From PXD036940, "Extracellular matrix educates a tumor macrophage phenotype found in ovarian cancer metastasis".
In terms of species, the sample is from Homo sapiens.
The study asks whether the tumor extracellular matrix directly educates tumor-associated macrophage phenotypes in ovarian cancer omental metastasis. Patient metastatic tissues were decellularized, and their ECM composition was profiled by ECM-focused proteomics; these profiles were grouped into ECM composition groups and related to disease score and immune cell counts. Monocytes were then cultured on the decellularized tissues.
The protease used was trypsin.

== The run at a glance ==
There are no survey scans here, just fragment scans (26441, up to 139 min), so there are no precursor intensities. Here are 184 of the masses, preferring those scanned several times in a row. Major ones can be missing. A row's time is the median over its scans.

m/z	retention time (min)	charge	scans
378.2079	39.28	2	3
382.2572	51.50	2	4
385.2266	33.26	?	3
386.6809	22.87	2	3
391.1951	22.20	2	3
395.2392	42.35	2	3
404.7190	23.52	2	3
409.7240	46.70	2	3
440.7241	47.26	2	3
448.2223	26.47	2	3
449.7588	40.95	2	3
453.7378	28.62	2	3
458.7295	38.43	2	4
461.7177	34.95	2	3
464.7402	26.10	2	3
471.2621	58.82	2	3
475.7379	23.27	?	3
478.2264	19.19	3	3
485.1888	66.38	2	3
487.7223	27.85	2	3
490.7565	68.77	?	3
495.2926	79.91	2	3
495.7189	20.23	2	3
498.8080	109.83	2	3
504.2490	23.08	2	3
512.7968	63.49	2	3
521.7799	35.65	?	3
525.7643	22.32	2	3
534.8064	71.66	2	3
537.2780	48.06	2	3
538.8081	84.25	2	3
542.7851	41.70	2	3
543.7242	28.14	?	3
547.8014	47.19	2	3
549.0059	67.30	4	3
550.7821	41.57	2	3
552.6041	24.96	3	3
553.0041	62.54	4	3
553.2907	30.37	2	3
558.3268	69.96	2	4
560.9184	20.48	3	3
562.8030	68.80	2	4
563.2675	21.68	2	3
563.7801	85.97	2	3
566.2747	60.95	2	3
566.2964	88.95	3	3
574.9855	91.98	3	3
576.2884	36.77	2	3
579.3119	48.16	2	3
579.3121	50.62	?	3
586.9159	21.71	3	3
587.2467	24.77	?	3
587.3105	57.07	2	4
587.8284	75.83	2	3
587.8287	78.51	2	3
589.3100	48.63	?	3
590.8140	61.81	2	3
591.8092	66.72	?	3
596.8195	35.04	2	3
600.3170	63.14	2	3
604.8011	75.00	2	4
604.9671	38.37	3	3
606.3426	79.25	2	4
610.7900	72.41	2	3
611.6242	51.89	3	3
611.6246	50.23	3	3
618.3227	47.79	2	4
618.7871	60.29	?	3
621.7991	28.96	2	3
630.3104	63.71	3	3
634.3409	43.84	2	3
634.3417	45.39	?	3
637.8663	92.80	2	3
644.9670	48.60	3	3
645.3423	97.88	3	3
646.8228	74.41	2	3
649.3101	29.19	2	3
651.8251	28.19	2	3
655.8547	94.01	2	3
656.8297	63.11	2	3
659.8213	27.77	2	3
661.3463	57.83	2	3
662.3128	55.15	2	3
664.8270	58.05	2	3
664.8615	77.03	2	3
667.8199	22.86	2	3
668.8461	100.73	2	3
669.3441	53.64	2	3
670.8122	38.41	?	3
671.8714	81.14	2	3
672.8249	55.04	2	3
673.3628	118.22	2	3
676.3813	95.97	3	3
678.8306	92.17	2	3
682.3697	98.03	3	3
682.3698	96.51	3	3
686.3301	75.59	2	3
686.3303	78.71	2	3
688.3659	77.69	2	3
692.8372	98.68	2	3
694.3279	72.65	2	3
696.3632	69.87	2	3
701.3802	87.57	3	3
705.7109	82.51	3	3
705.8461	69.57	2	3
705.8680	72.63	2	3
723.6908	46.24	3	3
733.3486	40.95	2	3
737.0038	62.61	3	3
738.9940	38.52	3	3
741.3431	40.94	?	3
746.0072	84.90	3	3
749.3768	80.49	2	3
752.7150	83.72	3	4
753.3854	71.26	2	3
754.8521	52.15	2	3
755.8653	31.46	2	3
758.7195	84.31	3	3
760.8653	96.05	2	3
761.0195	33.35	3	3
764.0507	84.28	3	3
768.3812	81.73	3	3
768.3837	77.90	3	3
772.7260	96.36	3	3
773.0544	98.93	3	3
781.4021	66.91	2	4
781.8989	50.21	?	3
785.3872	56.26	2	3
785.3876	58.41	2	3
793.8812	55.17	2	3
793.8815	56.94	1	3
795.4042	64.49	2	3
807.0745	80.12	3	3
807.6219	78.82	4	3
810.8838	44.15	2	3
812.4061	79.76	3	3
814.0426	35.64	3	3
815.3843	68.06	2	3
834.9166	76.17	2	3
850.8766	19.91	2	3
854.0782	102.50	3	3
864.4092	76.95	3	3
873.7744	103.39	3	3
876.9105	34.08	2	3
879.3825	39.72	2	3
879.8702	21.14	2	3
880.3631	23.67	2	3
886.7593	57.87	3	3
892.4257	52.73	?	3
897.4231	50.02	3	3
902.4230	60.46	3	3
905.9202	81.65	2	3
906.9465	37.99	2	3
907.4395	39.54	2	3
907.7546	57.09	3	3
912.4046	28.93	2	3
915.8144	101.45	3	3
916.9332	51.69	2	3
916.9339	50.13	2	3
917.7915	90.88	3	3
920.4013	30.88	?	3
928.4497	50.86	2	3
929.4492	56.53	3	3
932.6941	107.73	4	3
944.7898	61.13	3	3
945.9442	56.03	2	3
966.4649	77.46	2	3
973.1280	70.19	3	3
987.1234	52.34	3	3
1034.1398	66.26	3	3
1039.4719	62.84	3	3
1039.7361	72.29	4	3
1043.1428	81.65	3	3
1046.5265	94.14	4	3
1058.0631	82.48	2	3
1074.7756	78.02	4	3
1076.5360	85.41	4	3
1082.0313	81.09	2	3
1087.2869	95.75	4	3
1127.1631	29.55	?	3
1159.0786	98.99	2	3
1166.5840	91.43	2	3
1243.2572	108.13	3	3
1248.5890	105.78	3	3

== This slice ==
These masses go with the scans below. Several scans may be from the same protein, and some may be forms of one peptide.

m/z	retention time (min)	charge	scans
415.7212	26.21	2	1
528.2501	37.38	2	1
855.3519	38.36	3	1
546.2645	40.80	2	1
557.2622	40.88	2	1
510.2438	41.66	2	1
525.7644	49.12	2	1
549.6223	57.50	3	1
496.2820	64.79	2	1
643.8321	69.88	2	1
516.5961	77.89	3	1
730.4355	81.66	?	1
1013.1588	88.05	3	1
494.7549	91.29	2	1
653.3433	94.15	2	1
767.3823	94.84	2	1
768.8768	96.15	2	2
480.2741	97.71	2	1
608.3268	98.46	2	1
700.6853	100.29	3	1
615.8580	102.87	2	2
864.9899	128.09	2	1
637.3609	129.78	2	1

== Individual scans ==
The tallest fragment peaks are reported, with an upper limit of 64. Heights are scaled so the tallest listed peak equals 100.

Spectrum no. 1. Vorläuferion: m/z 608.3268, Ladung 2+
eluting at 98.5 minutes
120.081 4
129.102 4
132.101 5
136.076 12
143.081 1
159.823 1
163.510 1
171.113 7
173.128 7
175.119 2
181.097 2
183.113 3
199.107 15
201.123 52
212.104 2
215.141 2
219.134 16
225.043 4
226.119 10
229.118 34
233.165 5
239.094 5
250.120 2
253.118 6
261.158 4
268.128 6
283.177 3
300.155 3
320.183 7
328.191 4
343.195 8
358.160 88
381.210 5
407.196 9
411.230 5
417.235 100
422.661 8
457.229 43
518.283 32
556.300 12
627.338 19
Assigned peaks: 132.101 y1 +L, 219.134 y2 +S, 320.183 y3 +T, 417.235 y4 +P, 518.283 y5 +T, 229.118 b2 +DL, 358.160 b3 +E, 457.229 b4 +V, 556.300 b5 +V, 627.338 b6 +A, 201.123 a2, 143.081 internal AA, 171.113 internal VA, 181.097 internal TP-H2O, 199.107 internal TP, 300.155 internal TPT, 343.195 internal VAAT
Proposed peptides:
  DLEVVAATPTSL (confidence 99%)
Protein: Fibronectin (FN1, P02751)

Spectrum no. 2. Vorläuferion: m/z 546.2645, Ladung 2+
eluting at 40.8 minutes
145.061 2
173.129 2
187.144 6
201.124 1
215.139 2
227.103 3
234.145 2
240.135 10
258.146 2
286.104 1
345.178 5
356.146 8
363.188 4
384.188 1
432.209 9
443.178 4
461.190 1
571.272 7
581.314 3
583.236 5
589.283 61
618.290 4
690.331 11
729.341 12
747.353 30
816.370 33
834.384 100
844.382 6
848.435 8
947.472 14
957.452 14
Assigned peaks: 234.145 y2 +SK, 363.188 y3 +E, 589.283 y5 +PE, 690.331 y6 +T, 747.353 y7 +G, 834.384 y8 +S, 947.472 y9 +L, 145.061 b1 +[+43.0058]-T, 258.146 b2 +L, 345.178 b3 +S, 729.341 b7, 571.272 y5-H2O, 816.370 y8-H2O, 240.135 b2-H2O, 384.188 b4-H2O, 173.129 internal LS-CO, 201.124 internal LS, 227.103 internal PE, 356.146 internal PEE, 443.178 internal PEES
Proposed peptides:
  [+43.0058]-TLSGTPEESK (confidence 90%)
Protein: a variant or close relative of Collagen alpha-3(VI) chain (COL6A3, P12111)

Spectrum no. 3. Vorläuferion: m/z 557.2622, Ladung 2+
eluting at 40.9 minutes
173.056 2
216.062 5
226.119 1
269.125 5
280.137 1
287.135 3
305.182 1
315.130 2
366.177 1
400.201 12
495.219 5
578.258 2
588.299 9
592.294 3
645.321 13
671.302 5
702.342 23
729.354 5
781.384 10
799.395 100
Assigned peaks: 305.182 y3 +TGK, 588.299 y6 +PGE, 645.321 y7 +G, 702.342 y8 +G, 799.395 y9 +P, 400.201 y9++, 216.062 b2 +[+43.0058]-DG, 315.130 b3 +V, 781.384 y9-H2O, 287.135 a3, 269.125 internal GGPG, 366.177 internal PGGPG, 495.219 internal PGGPGE
Proposed peptides:
  [+43.0058]-DGVPGGPGETGK (confidence 80%)
Protein: Collagen alpha-3(VI) chain (COL6A3, P12111), if the peptide is right

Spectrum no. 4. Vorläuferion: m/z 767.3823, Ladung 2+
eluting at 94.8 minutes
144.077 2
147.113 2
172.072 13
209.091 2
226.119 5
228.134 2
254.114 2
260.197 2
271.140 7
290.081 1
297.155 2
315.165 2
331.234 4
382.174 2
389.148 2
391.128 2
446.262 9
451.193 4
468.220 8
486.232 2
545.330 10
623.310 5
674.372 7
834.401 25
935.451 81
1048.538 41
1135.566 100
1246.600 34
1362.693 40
Assigned peaks: 147.113 y1 +K, 260.197 y2 +L, 331.234 y3 +A, 446.262 y4 +D, 545.330 y5 +V, 674.372 y6 +E, 834.401 y7 +C[+57.0215], 935.451 y8 +T, 1048.538 y9 +L, 1135.566 y10 +S, 1362.693 y12 +VQ, 172.072 b1 +[+43.0058]-Q, 271.140 b2 +V, 486.232 b4 +QS, 1246.600 y11-NH3, 623.310 y11-H2O++, 254.114 b2-NH3, 382.174 b3-NH3, 144.077 a1, 228.134 internal VQ, 290.081 internal C[+57.0215]E, 297.155 internal VQS-H2O, 315.165 internal VQS, 389.148 internal C[+57.0215]EV, 391.128 internal TC[+57.0215]E
Proposed peptides:
  [+43.0058]-QVQSLTC[+57.0215]EVDALK (confidence 75%)
Protein: Vimentin (VIM, P08670), if the peptide is right

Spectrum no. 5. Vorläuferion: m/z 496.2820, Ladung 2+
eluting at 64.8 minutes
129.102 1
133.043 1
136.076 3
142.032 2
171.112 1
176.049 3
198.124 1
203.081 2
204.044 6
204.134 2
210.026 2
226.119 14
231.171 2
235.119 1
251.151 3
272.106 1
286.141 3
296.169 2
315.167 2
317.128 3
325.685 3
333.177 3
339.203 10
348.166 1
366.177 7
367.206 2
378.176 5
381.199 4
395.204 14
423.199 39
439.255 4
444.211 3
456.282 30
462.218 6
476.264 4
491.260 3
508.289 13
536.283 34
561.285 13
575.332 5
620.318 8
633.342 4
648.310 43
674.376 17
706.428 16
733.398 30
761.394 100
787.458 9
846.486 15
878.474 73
Assigned peaks: 231.171 y2 +IV, 456.282 y4 +PQ, 706.428 y6 +LH, 878.474 y8 +GD, 171.112 b2 +IG, 286.141 b3 +D, 536.283 b5 +LH, 633.342 b6 +P, 761.394 b7 +Q, 381.199 b7++, 439.255 y4-NH3, 508.289 a5, 733.398 a7, 198.124 internal PQ-CO, 226.119 internal PQ, 235.119 internal HP, 251.151 internal LH, 339.203 internal PQI, 366.177 internal DLH, 423.199 internal GDLH, 476.264 internal LHPQ
Proposed peptides:
  IGDLHPQIV (confidence 98%)
Protein: Collagen alpha-3(VI) chain (COL6A3, P12111)

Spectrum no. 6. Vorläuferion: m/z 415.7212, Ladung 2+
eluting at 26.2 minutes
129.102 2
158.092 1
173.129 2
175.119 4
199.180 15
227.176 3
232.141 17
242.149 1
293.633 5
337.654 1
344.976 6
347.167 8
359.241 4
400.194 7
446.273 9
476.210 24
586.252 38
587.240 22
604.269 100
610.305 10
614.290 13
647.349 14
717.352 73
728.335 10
Assigned peaks: 175.119 y1 +R, 232.141 y2 +G, 347.167 y3 +D, 476.210 y4 +E, 604.269 y5 +Q, 717.352 y6 +L, 227.176 b2 +IL, 158.092 y1-NH3, 587.240 y5-NH3, 293.633 y5-H2O++, 199.180 a2, 242.149 internal LQ
Proposed peptides:
  ILQEDGR (confidence 99%)
Protein: Fibrillin-1 (FBN1, P35555)

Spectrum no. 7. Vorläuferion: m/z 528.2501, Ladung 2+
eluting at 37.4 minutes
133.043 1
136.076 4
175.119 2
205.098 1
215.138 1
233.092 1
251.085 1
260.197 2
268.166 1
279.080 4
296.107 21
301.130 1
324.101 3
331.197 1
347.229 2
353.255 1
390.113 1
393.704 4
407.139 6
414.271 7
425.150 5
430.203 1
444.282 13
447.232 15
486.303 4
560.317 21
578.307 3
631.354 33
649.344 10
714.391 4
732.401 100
Assigned peaks: 175.119 y1 +R, 447.232 y4 +TNG, 560.317 y5 +L, 631.354 y6 +A, 732.401 y7 +T, 324.101 b2 +C[+57.0215]Y, 425.150 b3 +T, 430.203 y4-NH3, 714.391 y7-H2O, 407.139 b3-H2O, 133.043 a1, 296.107 a2, 215.138 internal LT, 136.076 Imm-Y
Proposed peptides:
  C[+57.0215]YTALTNGR (confidence 99%)
Protein: Fibrillin-1 (FBN1, P35555)

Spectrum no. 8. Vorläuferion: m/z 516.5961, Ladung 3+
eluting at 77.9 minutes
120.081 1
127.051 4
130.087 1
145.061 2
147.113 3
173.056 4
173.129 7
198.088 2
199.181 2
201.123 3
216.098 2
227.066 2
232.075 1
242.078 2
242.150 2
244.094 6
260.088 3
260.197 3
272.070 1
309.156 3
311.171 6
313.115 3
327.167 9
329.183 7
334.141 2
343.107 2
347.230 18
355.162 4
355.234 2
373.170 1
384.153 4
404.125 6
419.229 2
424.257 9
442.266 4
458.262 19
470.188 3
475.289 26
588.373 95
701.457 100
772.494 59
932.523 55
Assigned peaks: 147.113 y1 +K, 260.197 y2 +I, 347.230 y3 +S, 475.289 y4 +Q, 588.373 y5 +I, 701.457 y6 +L, 772.494 y7 +A, 932.523 y8 +C[+57.0215], 173.056 b2 +GD, 260.088 b3 +S, 373.170 b4 +I, 130.087 y1-NH3, 458.262 y4-NH3, 242.078 b3-H2O, 355.162 b4-H2O, 470.188 b5-H2O, 145.061 a2, 173.129 internal SI-CO, 198.088 internal QS-H2O, 201.123 internal SI, 216.098 internal QS, 232.075 internal C[+57.0215]A, 242.150 internal IQ, 244.094 internal DQ, 311.171 internal IQS-H2O, 329.183 internal IQS, 355.234 internal LIQ, 404.125 internal DQC[+57.0215], 442.266 internal LIQS
Proposed peptides:
  GDSIDQC[+57.0215]ALIQSIK (confidence 99%)
Protein: Collagen alpha-3(VI) chain (COL6A3, P12111)

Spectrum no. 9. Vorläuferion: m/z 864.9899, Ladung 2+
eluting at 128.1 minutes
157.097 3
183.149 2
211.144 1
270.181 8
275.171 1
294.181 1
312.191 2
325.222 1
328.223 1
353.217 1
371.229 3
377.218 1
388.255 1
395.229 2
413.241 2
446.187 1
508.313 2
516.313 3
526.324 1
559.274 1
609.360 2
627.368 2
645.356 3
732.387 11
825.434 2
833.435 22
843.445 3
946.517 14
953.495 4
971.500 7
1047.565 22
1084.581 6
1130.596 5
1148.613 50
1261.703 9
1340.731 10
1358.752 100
Assigned peaks: 275.171 y2 +QK, 388.255 y3 +I, 516.313 y4 +Q, 645.356 y5 +E, 732.387 y6 +S, 833.435 y7 +T, 946.517 y8 +L, 1047.565 y9 +T, 1148.613 y10 +T, 1261.703 y11 +I, 1358.752 y12 +P, 157.097 b1 +[+43.0058]-L, 270.181 b2 +L, 371.229 b3 +T, 1130.596 y10-H2O, 1340.731 y12-H2O, 353.217 b3-H2O, 183.149 internal PI-CO, 211.144 internal PI, 294.181 internal LTP-H2O, 312.191 internal LTP, 413.241 internal TPIT, 446.187 internal TSEQ, 526.324 internal PITTL, 627.368 internal PITTLT
Proposed peptides:
  [+43.0058]-LLTPITTLTSEQIQK (confidence 90%)
Protein: Collagen alpha-3(VI) chain (COL6A3, P12111)

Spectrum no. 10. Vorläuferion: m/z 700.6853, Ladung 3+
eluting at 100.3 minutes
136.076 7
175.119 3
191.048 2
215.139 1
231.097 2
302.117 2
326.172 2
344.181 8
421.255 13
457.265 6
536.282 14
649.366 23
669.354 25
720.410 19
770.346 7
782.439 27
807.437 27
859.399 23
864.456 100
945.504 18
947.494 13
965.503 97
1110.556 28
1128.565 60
Assigned peaks: 175.119 y1 +R, 421.255 y3 +FV, 536.282 y4 +D, 649.366 y5 +L, 720.410 y6 +A, 807.437 y7 +S, 864.456 y8 +G, 965.503 y9 +T, 1128.565 y10 +Y, 191.048 b1 +[+43.0058]-M[+15.9949], 859.399 b8, 947.494 y9-H2O, 1110.556 y10-H2O, 302.117 b2-NH3, 770.346 b7-H2O, 326.172 internal PLD, 136.076 Imm-Y
Proposed peptides:
  [+43.0058]-M[+15.9949]KPLDGSALYTGSALDFVR (confidence 85%)
Protein: Collagen alpha-3(VI) chain (COL6A3, P12111)

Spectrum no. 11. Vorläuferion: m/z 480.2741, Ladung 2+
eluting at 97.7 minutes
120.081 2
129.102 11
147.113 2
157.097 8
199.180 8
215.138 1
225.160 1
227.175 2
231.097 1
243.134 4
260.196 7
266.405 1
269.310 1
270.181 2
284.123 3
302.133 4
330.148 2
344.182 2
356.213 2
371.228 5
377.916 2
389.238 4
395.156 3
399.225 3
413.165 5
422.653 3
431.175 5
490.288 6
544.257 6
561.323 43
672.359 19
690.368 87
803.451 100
Assigned peaks: 147.113 y1 +K, 260.196 y2 +L, 389.238 y3 +E, 490.288 y4 +T, 561.323 y5 +A, 690.368 y6 +E, 803.451 y7 +L, 157.097 b1 +[+43.0058]-L, 270.181 b2 +L, 399.225 b3 +E, 672.359 y6-H2O, 129.102 a1, 371.228 a3, 215.138 internal LE-CO, 231.097 internal TE, 243.134 internal LE, 284.123 internal EAT-H2O, 302.133 internal EAT, 344.182 internal TEL, 431.175 internal EATE
Proposed peptides:
  [+43.0058]-LLEATELK (confidence 85%)
Protein: Spectrin alpha chain, non-erythrocytic 1 (SPTAN1, Q13813)

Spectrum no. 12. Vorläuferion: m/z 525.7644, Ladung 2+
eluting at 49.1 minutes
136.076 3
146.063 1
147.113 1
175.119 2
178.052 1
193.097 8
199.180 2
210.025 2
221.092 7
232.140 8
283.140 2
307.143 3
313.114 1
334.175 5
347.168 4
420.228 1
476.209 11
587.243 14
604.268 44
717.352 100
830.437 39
Compared with scan 6, this peptide measures about 220.09 Da heavier. Recurring here: that scan's y1, y2, y3, y4, y5 and y6.
Assigned peaks: 175.119 y1 +R, 232.140 y2 +G, 347.168 y3 +D, 476.209 y4 +E, 604.268 y5 +Q, 717.352 y6 +L, 830.437 y7 +I, 221.092 b2 +GY, 334.175 b3 +I, 587.243 y5-NH3, 193.097 a2, 136.076 Imm-Y
Proposed peptides:
  GYILQEDGR (confidence 99%)
Protein: Fibrillin-1 (FBN1, P35555)

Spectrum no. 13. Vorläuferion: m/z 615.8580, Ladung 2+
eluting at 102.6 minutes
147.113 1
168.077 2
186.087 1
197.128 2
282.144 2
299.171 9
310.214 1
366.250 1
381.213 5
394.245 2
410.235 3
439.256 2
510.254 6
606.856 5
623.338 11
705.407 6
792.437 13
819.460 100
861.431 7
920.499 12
Assigned peaks: 147.113 y1 +K, 381.213 y3 +SF, 510.254 y4 +E, 623.338 y5 +L, 819.460 y7 +PV, 410.235 y7++, 186.087 b2 +QG, 299.171 b3 +L, 168.077 b2-H2O, 282.144 b3-NH3, 394.245 b4-H2O, 606.856 parent-H2O++, 197.128 internal PV, 310.214 internal LPV, 439.256 internal PVLE
Proposed peptides:
  QGLLPVLESFK (confidence 99%)
Protein: Apolipoprotein A-I (APOA1, P02647)

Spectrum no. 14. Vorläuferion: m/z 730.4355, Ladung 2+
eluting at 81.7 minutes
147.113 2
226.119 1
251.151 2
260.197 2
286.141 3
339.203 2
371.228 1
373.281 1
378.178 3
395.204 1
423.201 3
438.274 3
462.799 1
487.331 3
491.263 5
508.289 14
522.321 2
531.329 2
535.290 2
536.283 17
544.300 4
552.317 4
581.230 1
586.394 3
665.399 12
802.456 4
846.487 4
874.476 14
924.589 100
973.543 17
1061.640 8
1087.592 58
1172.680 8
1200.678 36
Relative to scan 5, the neutral mass is about 468.31 Da heavier. The peaks in common include scan 5's b3 and b5. Shifted by that mass: that scan's y4 to 924.589 (y8 here).
Assigned peaks: 147.113 y1 +K, 260.197 y2 +L, 373.281 y3 +L, 586.394 y5 +VN, 924.589 y8 +PQI, 462.799 y8++, 1061.640 y9 +H, 531.329 y9++, 286.141 b3 +IGD, 536.283 b5 +LH, 874.476 b8 +PQI, 973.543 b9 +V, 1087.592 b10 +N, 544.300 b10++, 1200.678 b11 +L, 535.290 b10-H2O++, 508.289 a5, 846.487 a8, 1172.680 a11, 226.119 internal PQ, 251.151 internal LH, 339.203 internal PQI, 423.201 internal GDLH, 438.274 internal PQIV, 552.317 internal PQIVN, 665.399 internal PQIVNL
Proposed peptides:
  IGDLHPQIVNLLK (confidence 99%)
Protein: Collagen alpha-3(VI) chain (COL6A3, P12111)

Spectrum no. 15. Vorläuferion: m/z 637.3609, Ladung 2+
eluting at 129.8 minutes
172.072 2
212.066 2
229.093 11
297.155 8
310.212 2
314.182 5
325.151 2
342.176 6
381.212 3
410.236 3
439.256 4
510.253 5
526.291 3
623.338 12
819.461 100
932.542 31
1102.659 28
Compared with scan 13, this peptide measures about 43.01 Da heavier. Recurring here: scan 13's y3, y4, y5, y7 and y7++. Shifted by that mass: scan 13's b2 to 229.093, b3 to 342.176.
Assigned peaks: 381.212 y3 +SFK, 510.253 y4 +E, 623.338 y5 +L, 819.461 y7 +PV, 410.236 y7++, 932.542 y8 +L, 1102.659 y10 +GL, 172.072 b1 +[+43.0058]-Q, 229.093 b2 +G, 342.176 b3 +L, 212.066 b2-NH3, 325.151 b3-NH3, 314.182 a3, 310.212 internal LPV, 439.256 internal PVLE
Proposed peptides:
  [+43.0058]-QGLLPVLESFK (confidence 75%)
Protein: Apolipoprotein A-I (APOA1, P02647), if the peptide is right

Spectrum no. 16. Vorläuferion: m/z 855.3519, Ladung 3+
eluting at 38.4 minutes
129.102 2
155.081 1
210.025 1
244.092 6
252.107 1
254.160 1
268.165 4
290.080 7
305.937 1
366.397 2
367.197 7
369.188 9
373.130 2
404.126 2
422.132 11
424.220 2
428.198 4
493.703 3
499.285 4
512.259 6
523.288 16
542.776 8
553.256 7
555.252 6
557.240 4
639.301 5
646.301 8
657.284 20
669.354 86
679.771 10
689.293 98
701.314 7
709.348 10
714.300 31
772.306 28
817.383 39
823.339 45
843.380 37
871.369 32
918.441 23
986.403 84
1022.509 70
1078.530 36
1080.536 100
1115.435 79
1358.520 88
Assigned peaks: 422.132 y3 +C[+57.0215]EN, 689.293 y6 +PGI, 817.383 y7 +K, 918.441 y8 +T, 254.160 b2 +RP, 369.188 b3 +D, 555.252 b5 +GE, 772.306 b7 +GC[+57.0215], 871.369 b8 +V, 986.403 b9 +D, 493.703 b9++, 1115.435 b10 +E, 1358.520 b12 +NE, 679.771 b12++, 244.092 y2-H2O, 404.126 y3-H2O, 843.380 a8, 155.081 internal PG, 268.165 internal PGI, 290.080 internal EC[+57.0215], 428.198 internal PGIC[+57.0215], 557.240 internal PGIC[+57.0215]E
Proposed peptides:
  RPDGEGC[+57.0215]VDENEC[+57.0215]QTKPGIC[+57.0215]EN (confidence 99%)
Protein: Fibrillin-1 (FBN1, P35555)

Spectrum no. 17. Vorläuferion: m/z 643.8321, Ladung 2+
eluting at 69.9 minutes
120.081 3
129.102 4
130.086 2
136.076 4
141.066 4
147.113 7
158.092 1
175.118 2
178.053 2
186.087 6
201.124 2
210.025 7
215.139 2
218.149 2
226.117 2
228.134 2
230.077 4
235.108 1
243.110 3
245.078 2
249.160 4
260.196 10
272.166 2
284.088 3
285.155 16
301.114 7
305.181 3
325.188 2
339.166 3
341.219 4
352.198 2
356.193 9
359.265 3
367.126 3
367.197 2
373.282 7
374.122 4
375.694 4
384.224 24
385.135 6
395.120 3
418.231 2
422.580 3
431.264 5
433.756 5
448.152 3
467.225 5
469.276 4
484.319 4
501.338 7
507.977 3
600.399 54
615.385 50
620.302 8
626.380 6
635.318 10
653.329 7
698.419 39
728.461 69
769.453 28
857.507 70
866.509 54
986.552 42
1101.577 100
Assigned peaks: 147.113 y1 +K, 260.196 y2 +L, 373.282 y3 +L, 501.338 y4 +Q, 615.385 y5 +N, 728.461 y6 +L, 857.507 y7 +E, 986.552 y8 +E, 1101.577 y9 +D, 186.087 b2 +AN, 301.114 b3 +D, 129.102 y1-H2O, 130.086 y1-NH3, 284.088 b3-NH3, 158.092 a2, 635.318 parent-NH3++, 228.134 internal LN, 230.077 internal ND, 243.110 internal NQ, 245.078 internal DE, 356.193 internal LNQ, 374.122 internal DEE, 469.276 internal LNQL
Proposed peptides:
  ANDEELNQLLK (confidence 99%)
Protein: Core histone macro-H2A.1 (MACROH2A1, O75367) (or a close relative)

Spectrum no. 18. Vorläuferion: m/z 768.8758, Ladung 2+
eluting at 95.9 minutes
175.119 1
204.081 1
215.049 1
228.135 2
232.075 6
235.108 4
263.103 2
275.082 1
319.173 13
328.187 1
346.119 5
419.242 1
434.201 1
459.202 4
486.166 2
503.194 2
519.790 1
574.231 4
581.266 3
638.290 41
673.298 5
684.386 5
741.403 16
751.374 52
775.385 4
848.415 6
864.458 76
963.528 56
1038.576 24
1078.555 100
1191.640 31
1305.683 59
Assigned peaks: 175.119 y1 +R, 319.173 y3 +GS, 434.201 y4 +D, 581.266 y5 +F, 638.290 y6 +G, 751.374 y7 +L, 864.458 y8 +I, 963.528 y9 +V, 1078.555 y10 +D, 1191.640 y11 +L, 1305.683 y12 +N, 232.075 b2 +AC[+57.0215], 346.119 b3 +N, 459.202 b4 +L, 574.231 b5 +D, 673.298 b6 +V, 204.081 a2, 228.135 internal NL, 235.108 internal FD-CO, 263.103 internal FD, 275.082 internal C[+57.0215]N, 328.187 internal LDV, 503.194 internal C[+57.0215]NLD
Proposed peptides:
  AC[+57.0215]NLDVILGFDGSR (confidence 99%)
Protein: Collagen alpha-3(VI) chain (COL6A3, P12111)

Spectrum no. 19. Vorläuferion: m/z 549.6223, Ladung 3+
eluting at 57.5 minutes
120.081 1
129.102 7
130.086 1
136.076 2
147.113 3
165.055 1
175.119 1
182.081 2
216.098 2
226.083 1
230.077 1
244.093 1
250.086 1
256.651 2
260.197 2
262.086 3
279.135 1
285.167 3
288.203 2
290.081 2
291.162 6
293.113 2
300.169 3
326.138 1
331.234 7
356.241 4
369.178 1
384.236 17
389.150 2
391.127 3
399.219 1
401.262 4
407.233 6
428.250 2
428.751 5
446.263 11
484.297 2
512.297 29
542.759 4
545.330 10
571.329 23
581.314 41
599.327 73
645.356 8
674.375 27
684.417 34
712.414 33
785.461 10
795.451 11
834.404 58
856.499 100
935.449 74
Assigned peaks: 147.113 y1 +K, 260.197 y2 +L, 331.234 y3 +A, 446.263 y4 +D, 545.330 y5 +V, 674.375 y6 +E, 834.404 y7 +C[+57.0215], 935.449 y8 +T, 285.167 b2 +RQ, 384.236 b3 +V, 512.297 b4 +Q, 256.651 b4++, 599.327 b5 +S, 300.169 b5++, 712.414 b6 +L, 407.233 b7++ +T, 129.102 y1-H2O, 130.086 y1-NH3, 428.250 y4-H2O, 581.314 b5-H2O, 291.162 b5-H2O++, 795.451 b7-H2O, 542.759 b9-H2O++, 356.241 a3, 484.297 a4, 571.329 a5, 684.417 a6, 216.098 internal QS, 262.086 internal TC[+57.0215], 290.081 internal C[+57.0215]E, 389.150 internal C[+57.0215]EV, 391.127 internal TC[+57.0215]E
Proposed peptides:
  RQVQSLTC[+57.0215]EVDALK (confidence 99%)
Protein: Vimentin (VIM, P08670)

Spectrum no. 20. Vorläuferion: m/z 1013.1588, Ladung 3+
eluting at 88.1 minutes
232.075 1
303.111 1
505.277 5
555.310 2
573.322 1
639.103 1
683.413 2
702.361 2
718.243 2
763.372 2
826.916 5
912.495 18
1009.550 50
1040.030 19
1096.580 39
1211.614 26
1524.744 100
Assigned peaks: 573.322 y5, 702.361 y6 +E, 912.495 y8 +PL, 1009.550 y9 +P, 505.277 y9++, 1096.580 y10 +S, 1211.614 y11 +D, 1524.744 y14 +PSE, 826.916 y15++ +K, 1040.030 y19++, 232.075 b2 +[+43.0058]-GM, 303.111 b3 +A, 718.243 b7, 555.310 internal PTIDK
Proposed peptides:
  [+43.0058]-GMADQDGLKPTIDKPSEDSPPLEMLGPR (confidence 40%)
Protein: Inter-alpha-trypsin inhibitor heavy chain H1 (ITIH1, P19827), if the peptide is right

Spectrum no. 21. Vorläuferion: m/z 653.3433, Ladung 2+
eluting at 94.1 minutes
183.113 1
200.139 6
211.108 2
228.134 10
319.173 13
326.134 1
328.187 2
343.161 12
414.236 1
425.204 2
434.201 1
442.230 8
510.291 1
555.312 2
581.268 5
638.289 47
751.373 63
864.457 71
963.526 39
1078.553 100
Compared with scan 18, this peptide measures about 231.07 Da lighter. The peaks in common include scan 18's y3, y4, y5, y6, y7, y8, y9 and y10. Moved by the same mass: that scan's b4 to 228.134 (b2 here), b5 to 343.161 (b3 here), b6 to 442.230 (b4 here).
Assigned peaks: 319.173 y3 +GSR, 434.201 y4 +D, 581.268 y5 +F, 638.289 y6 +G, 751.373 y7 +L, 864.457 y8 +I, 963.526 y9 +V, 1078.553 y10 +D, 228.134 b2 +NL, 343.161 b3 +D, 442.230 b4 +V, 555.312 b5 +I, 211.108 b2-NH3, 326.134 b3-NH3, 425.204 b4-NH3, 200.139 a2, 414.236 a4, 328.187 internal LDV
Proposed peptides:
  NLDVILGFDGSR (confidence 99%)
Protein: Collagen alpha-3(VI) chain (COL6A3, P12111)

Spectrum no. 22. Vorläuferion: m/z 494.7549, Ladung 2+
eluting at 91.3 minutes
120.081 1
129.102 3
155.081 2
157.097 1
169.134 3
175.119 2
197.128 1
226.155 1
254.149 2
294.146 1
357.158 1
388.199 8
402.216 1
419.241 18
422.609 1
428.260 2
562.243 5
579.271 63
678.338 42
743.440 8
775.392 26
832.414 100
Assigned peaks: no ion series assigned
Proposed peptides: not identified

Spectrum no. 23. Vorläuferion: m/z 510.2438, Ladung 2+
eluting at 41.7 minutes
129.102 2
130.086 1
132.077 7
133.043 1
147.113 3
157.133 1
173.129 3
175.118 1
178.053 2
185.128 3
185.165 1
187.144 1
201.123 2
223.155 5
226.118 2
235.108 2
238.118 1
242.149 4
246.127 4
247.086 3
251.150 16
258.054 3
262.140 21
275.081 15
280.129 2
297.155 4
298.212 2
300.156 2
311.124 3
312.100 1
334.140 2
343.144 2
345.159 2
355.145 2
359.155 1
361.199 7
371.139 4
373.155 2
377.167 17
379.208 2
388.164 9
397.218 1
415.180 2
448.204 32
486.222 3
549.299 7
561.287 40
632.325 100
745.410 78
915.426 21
Assigned peaks: 147.113 y1 +K, 262.140 y2 +D, 377.167 y3 +D, 448.204 y4 +A, 561.287 y5 +L, 632.325 y6 +A, 745.410 y7 +L, 275.081 b2 +NC[+57.0215], 388.164 b3 +L, 129.102 y1-H2O, 130.086 y1-NH3, 359.155 y3-H2O, 258.054 b2-NH3, 371.139 b3-NH3, 247.086 a2, 157.133 internal LA-CO, 185.128 internal LA, 298.212 internal LAL, 300.156 internal LAD, 345.159 internal C[+57.0215]LA, 415.180 internal LADD, 133.043 Imm-C(cam)
Proposed peptides:
  NC[+57.0215]LALADDK (confidence 99%)
Protein: Core histone macro-H2A.1 (MACROH2A1, O75367)

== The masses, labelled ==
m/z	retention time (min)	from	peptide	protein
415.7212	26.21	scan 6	ILQEDGR	FBN1
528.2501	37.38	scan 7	C[+57.0215]YTALTNGR	FBN1
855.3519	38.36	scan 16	RPDGEGC[+57.0215]VDENEC[+57.0215]QTKPGIC[+57.0215]EN	FBN1
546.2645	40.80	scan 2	[+43.0058]-TLSGTPEESK	a variant or close relative of COL6A3
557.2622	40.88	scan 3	[+43.0058]-DGVPGGPGETGK (uncertain)	COL6A3, if the peptide is right
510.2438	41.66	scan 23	NC[+57.0215]LALADDK	MACROH2A1
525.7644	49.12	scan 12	GYILQEDGR	FBN1
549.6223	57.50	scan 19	RQVQSLTC[+57.0215]EVDALK	VIM
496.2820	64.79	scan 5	IGDLHPQIV	COL6A3
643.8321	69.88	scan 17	ANDEELNQLLK	MACROH2A1 (or a close relative)
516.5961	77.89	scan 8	GDSIDQC[+57.0215]ALIQSIK	COL6A3
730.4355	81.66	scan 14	IGDLHPQIVNLLK	COL6A3
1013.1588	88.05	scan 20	[+43.0058]-GMADQDGLKPTIDKPSEDSPPLEMLGPR (only a guess)	ITIH1, if the peptide is right
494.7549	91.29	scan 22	no label	-
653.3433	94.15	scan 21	NLDVILGFDGSR	COL6A3
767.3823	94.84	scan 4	[+43.0058]-QVQSLTC[+57.0215]EVDALK (uncertain)	VIM, if the peptide is right
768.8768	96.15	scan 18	AC[+57.0215]NLDVILGFDGSR	COL6A3
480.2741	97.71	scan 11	[+43.0058]-LLEATELK	SPTAN1
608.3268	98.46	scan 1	DLEVVAATPTSL	FN1
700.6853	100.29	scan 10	[+43.0058]-M[+15.9949]KPLDGSALYTGSALDFVR	COL6A3
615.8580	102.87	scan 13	QGLLPVLESFK	APOA1
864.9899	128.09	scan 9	[+43.0058]-LLTPITTLTSEQIQK	COL6A3
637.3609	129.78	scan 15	[+43.0058]-QGLLPVLESFK (uncertain)	APOA1, if the peptide is right

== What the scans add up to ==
- Scans 2, 5, 8, 9, 10, 14, 18 and 21: 8 peptides of Collagen alpha-3(VI) chain (COL6A3, P12111) or of its close relatives. Scan 3 may belong here too.
- Scans 6, 7, 12 and 16: 4 peptides of Fibrillin-1 (FBN1, P35555). These scans cover residues 336-344, 2283-2304 and 2473-2481 of its 2871 residues.
- Scans 17 and 23: 2 peptides of Core histone macro-H2A.1 (MACROH2A1, O75367). These scans cover residues 86-96 and 293-301 of its 369 residues. 1 of the peptides could also come from a close relative.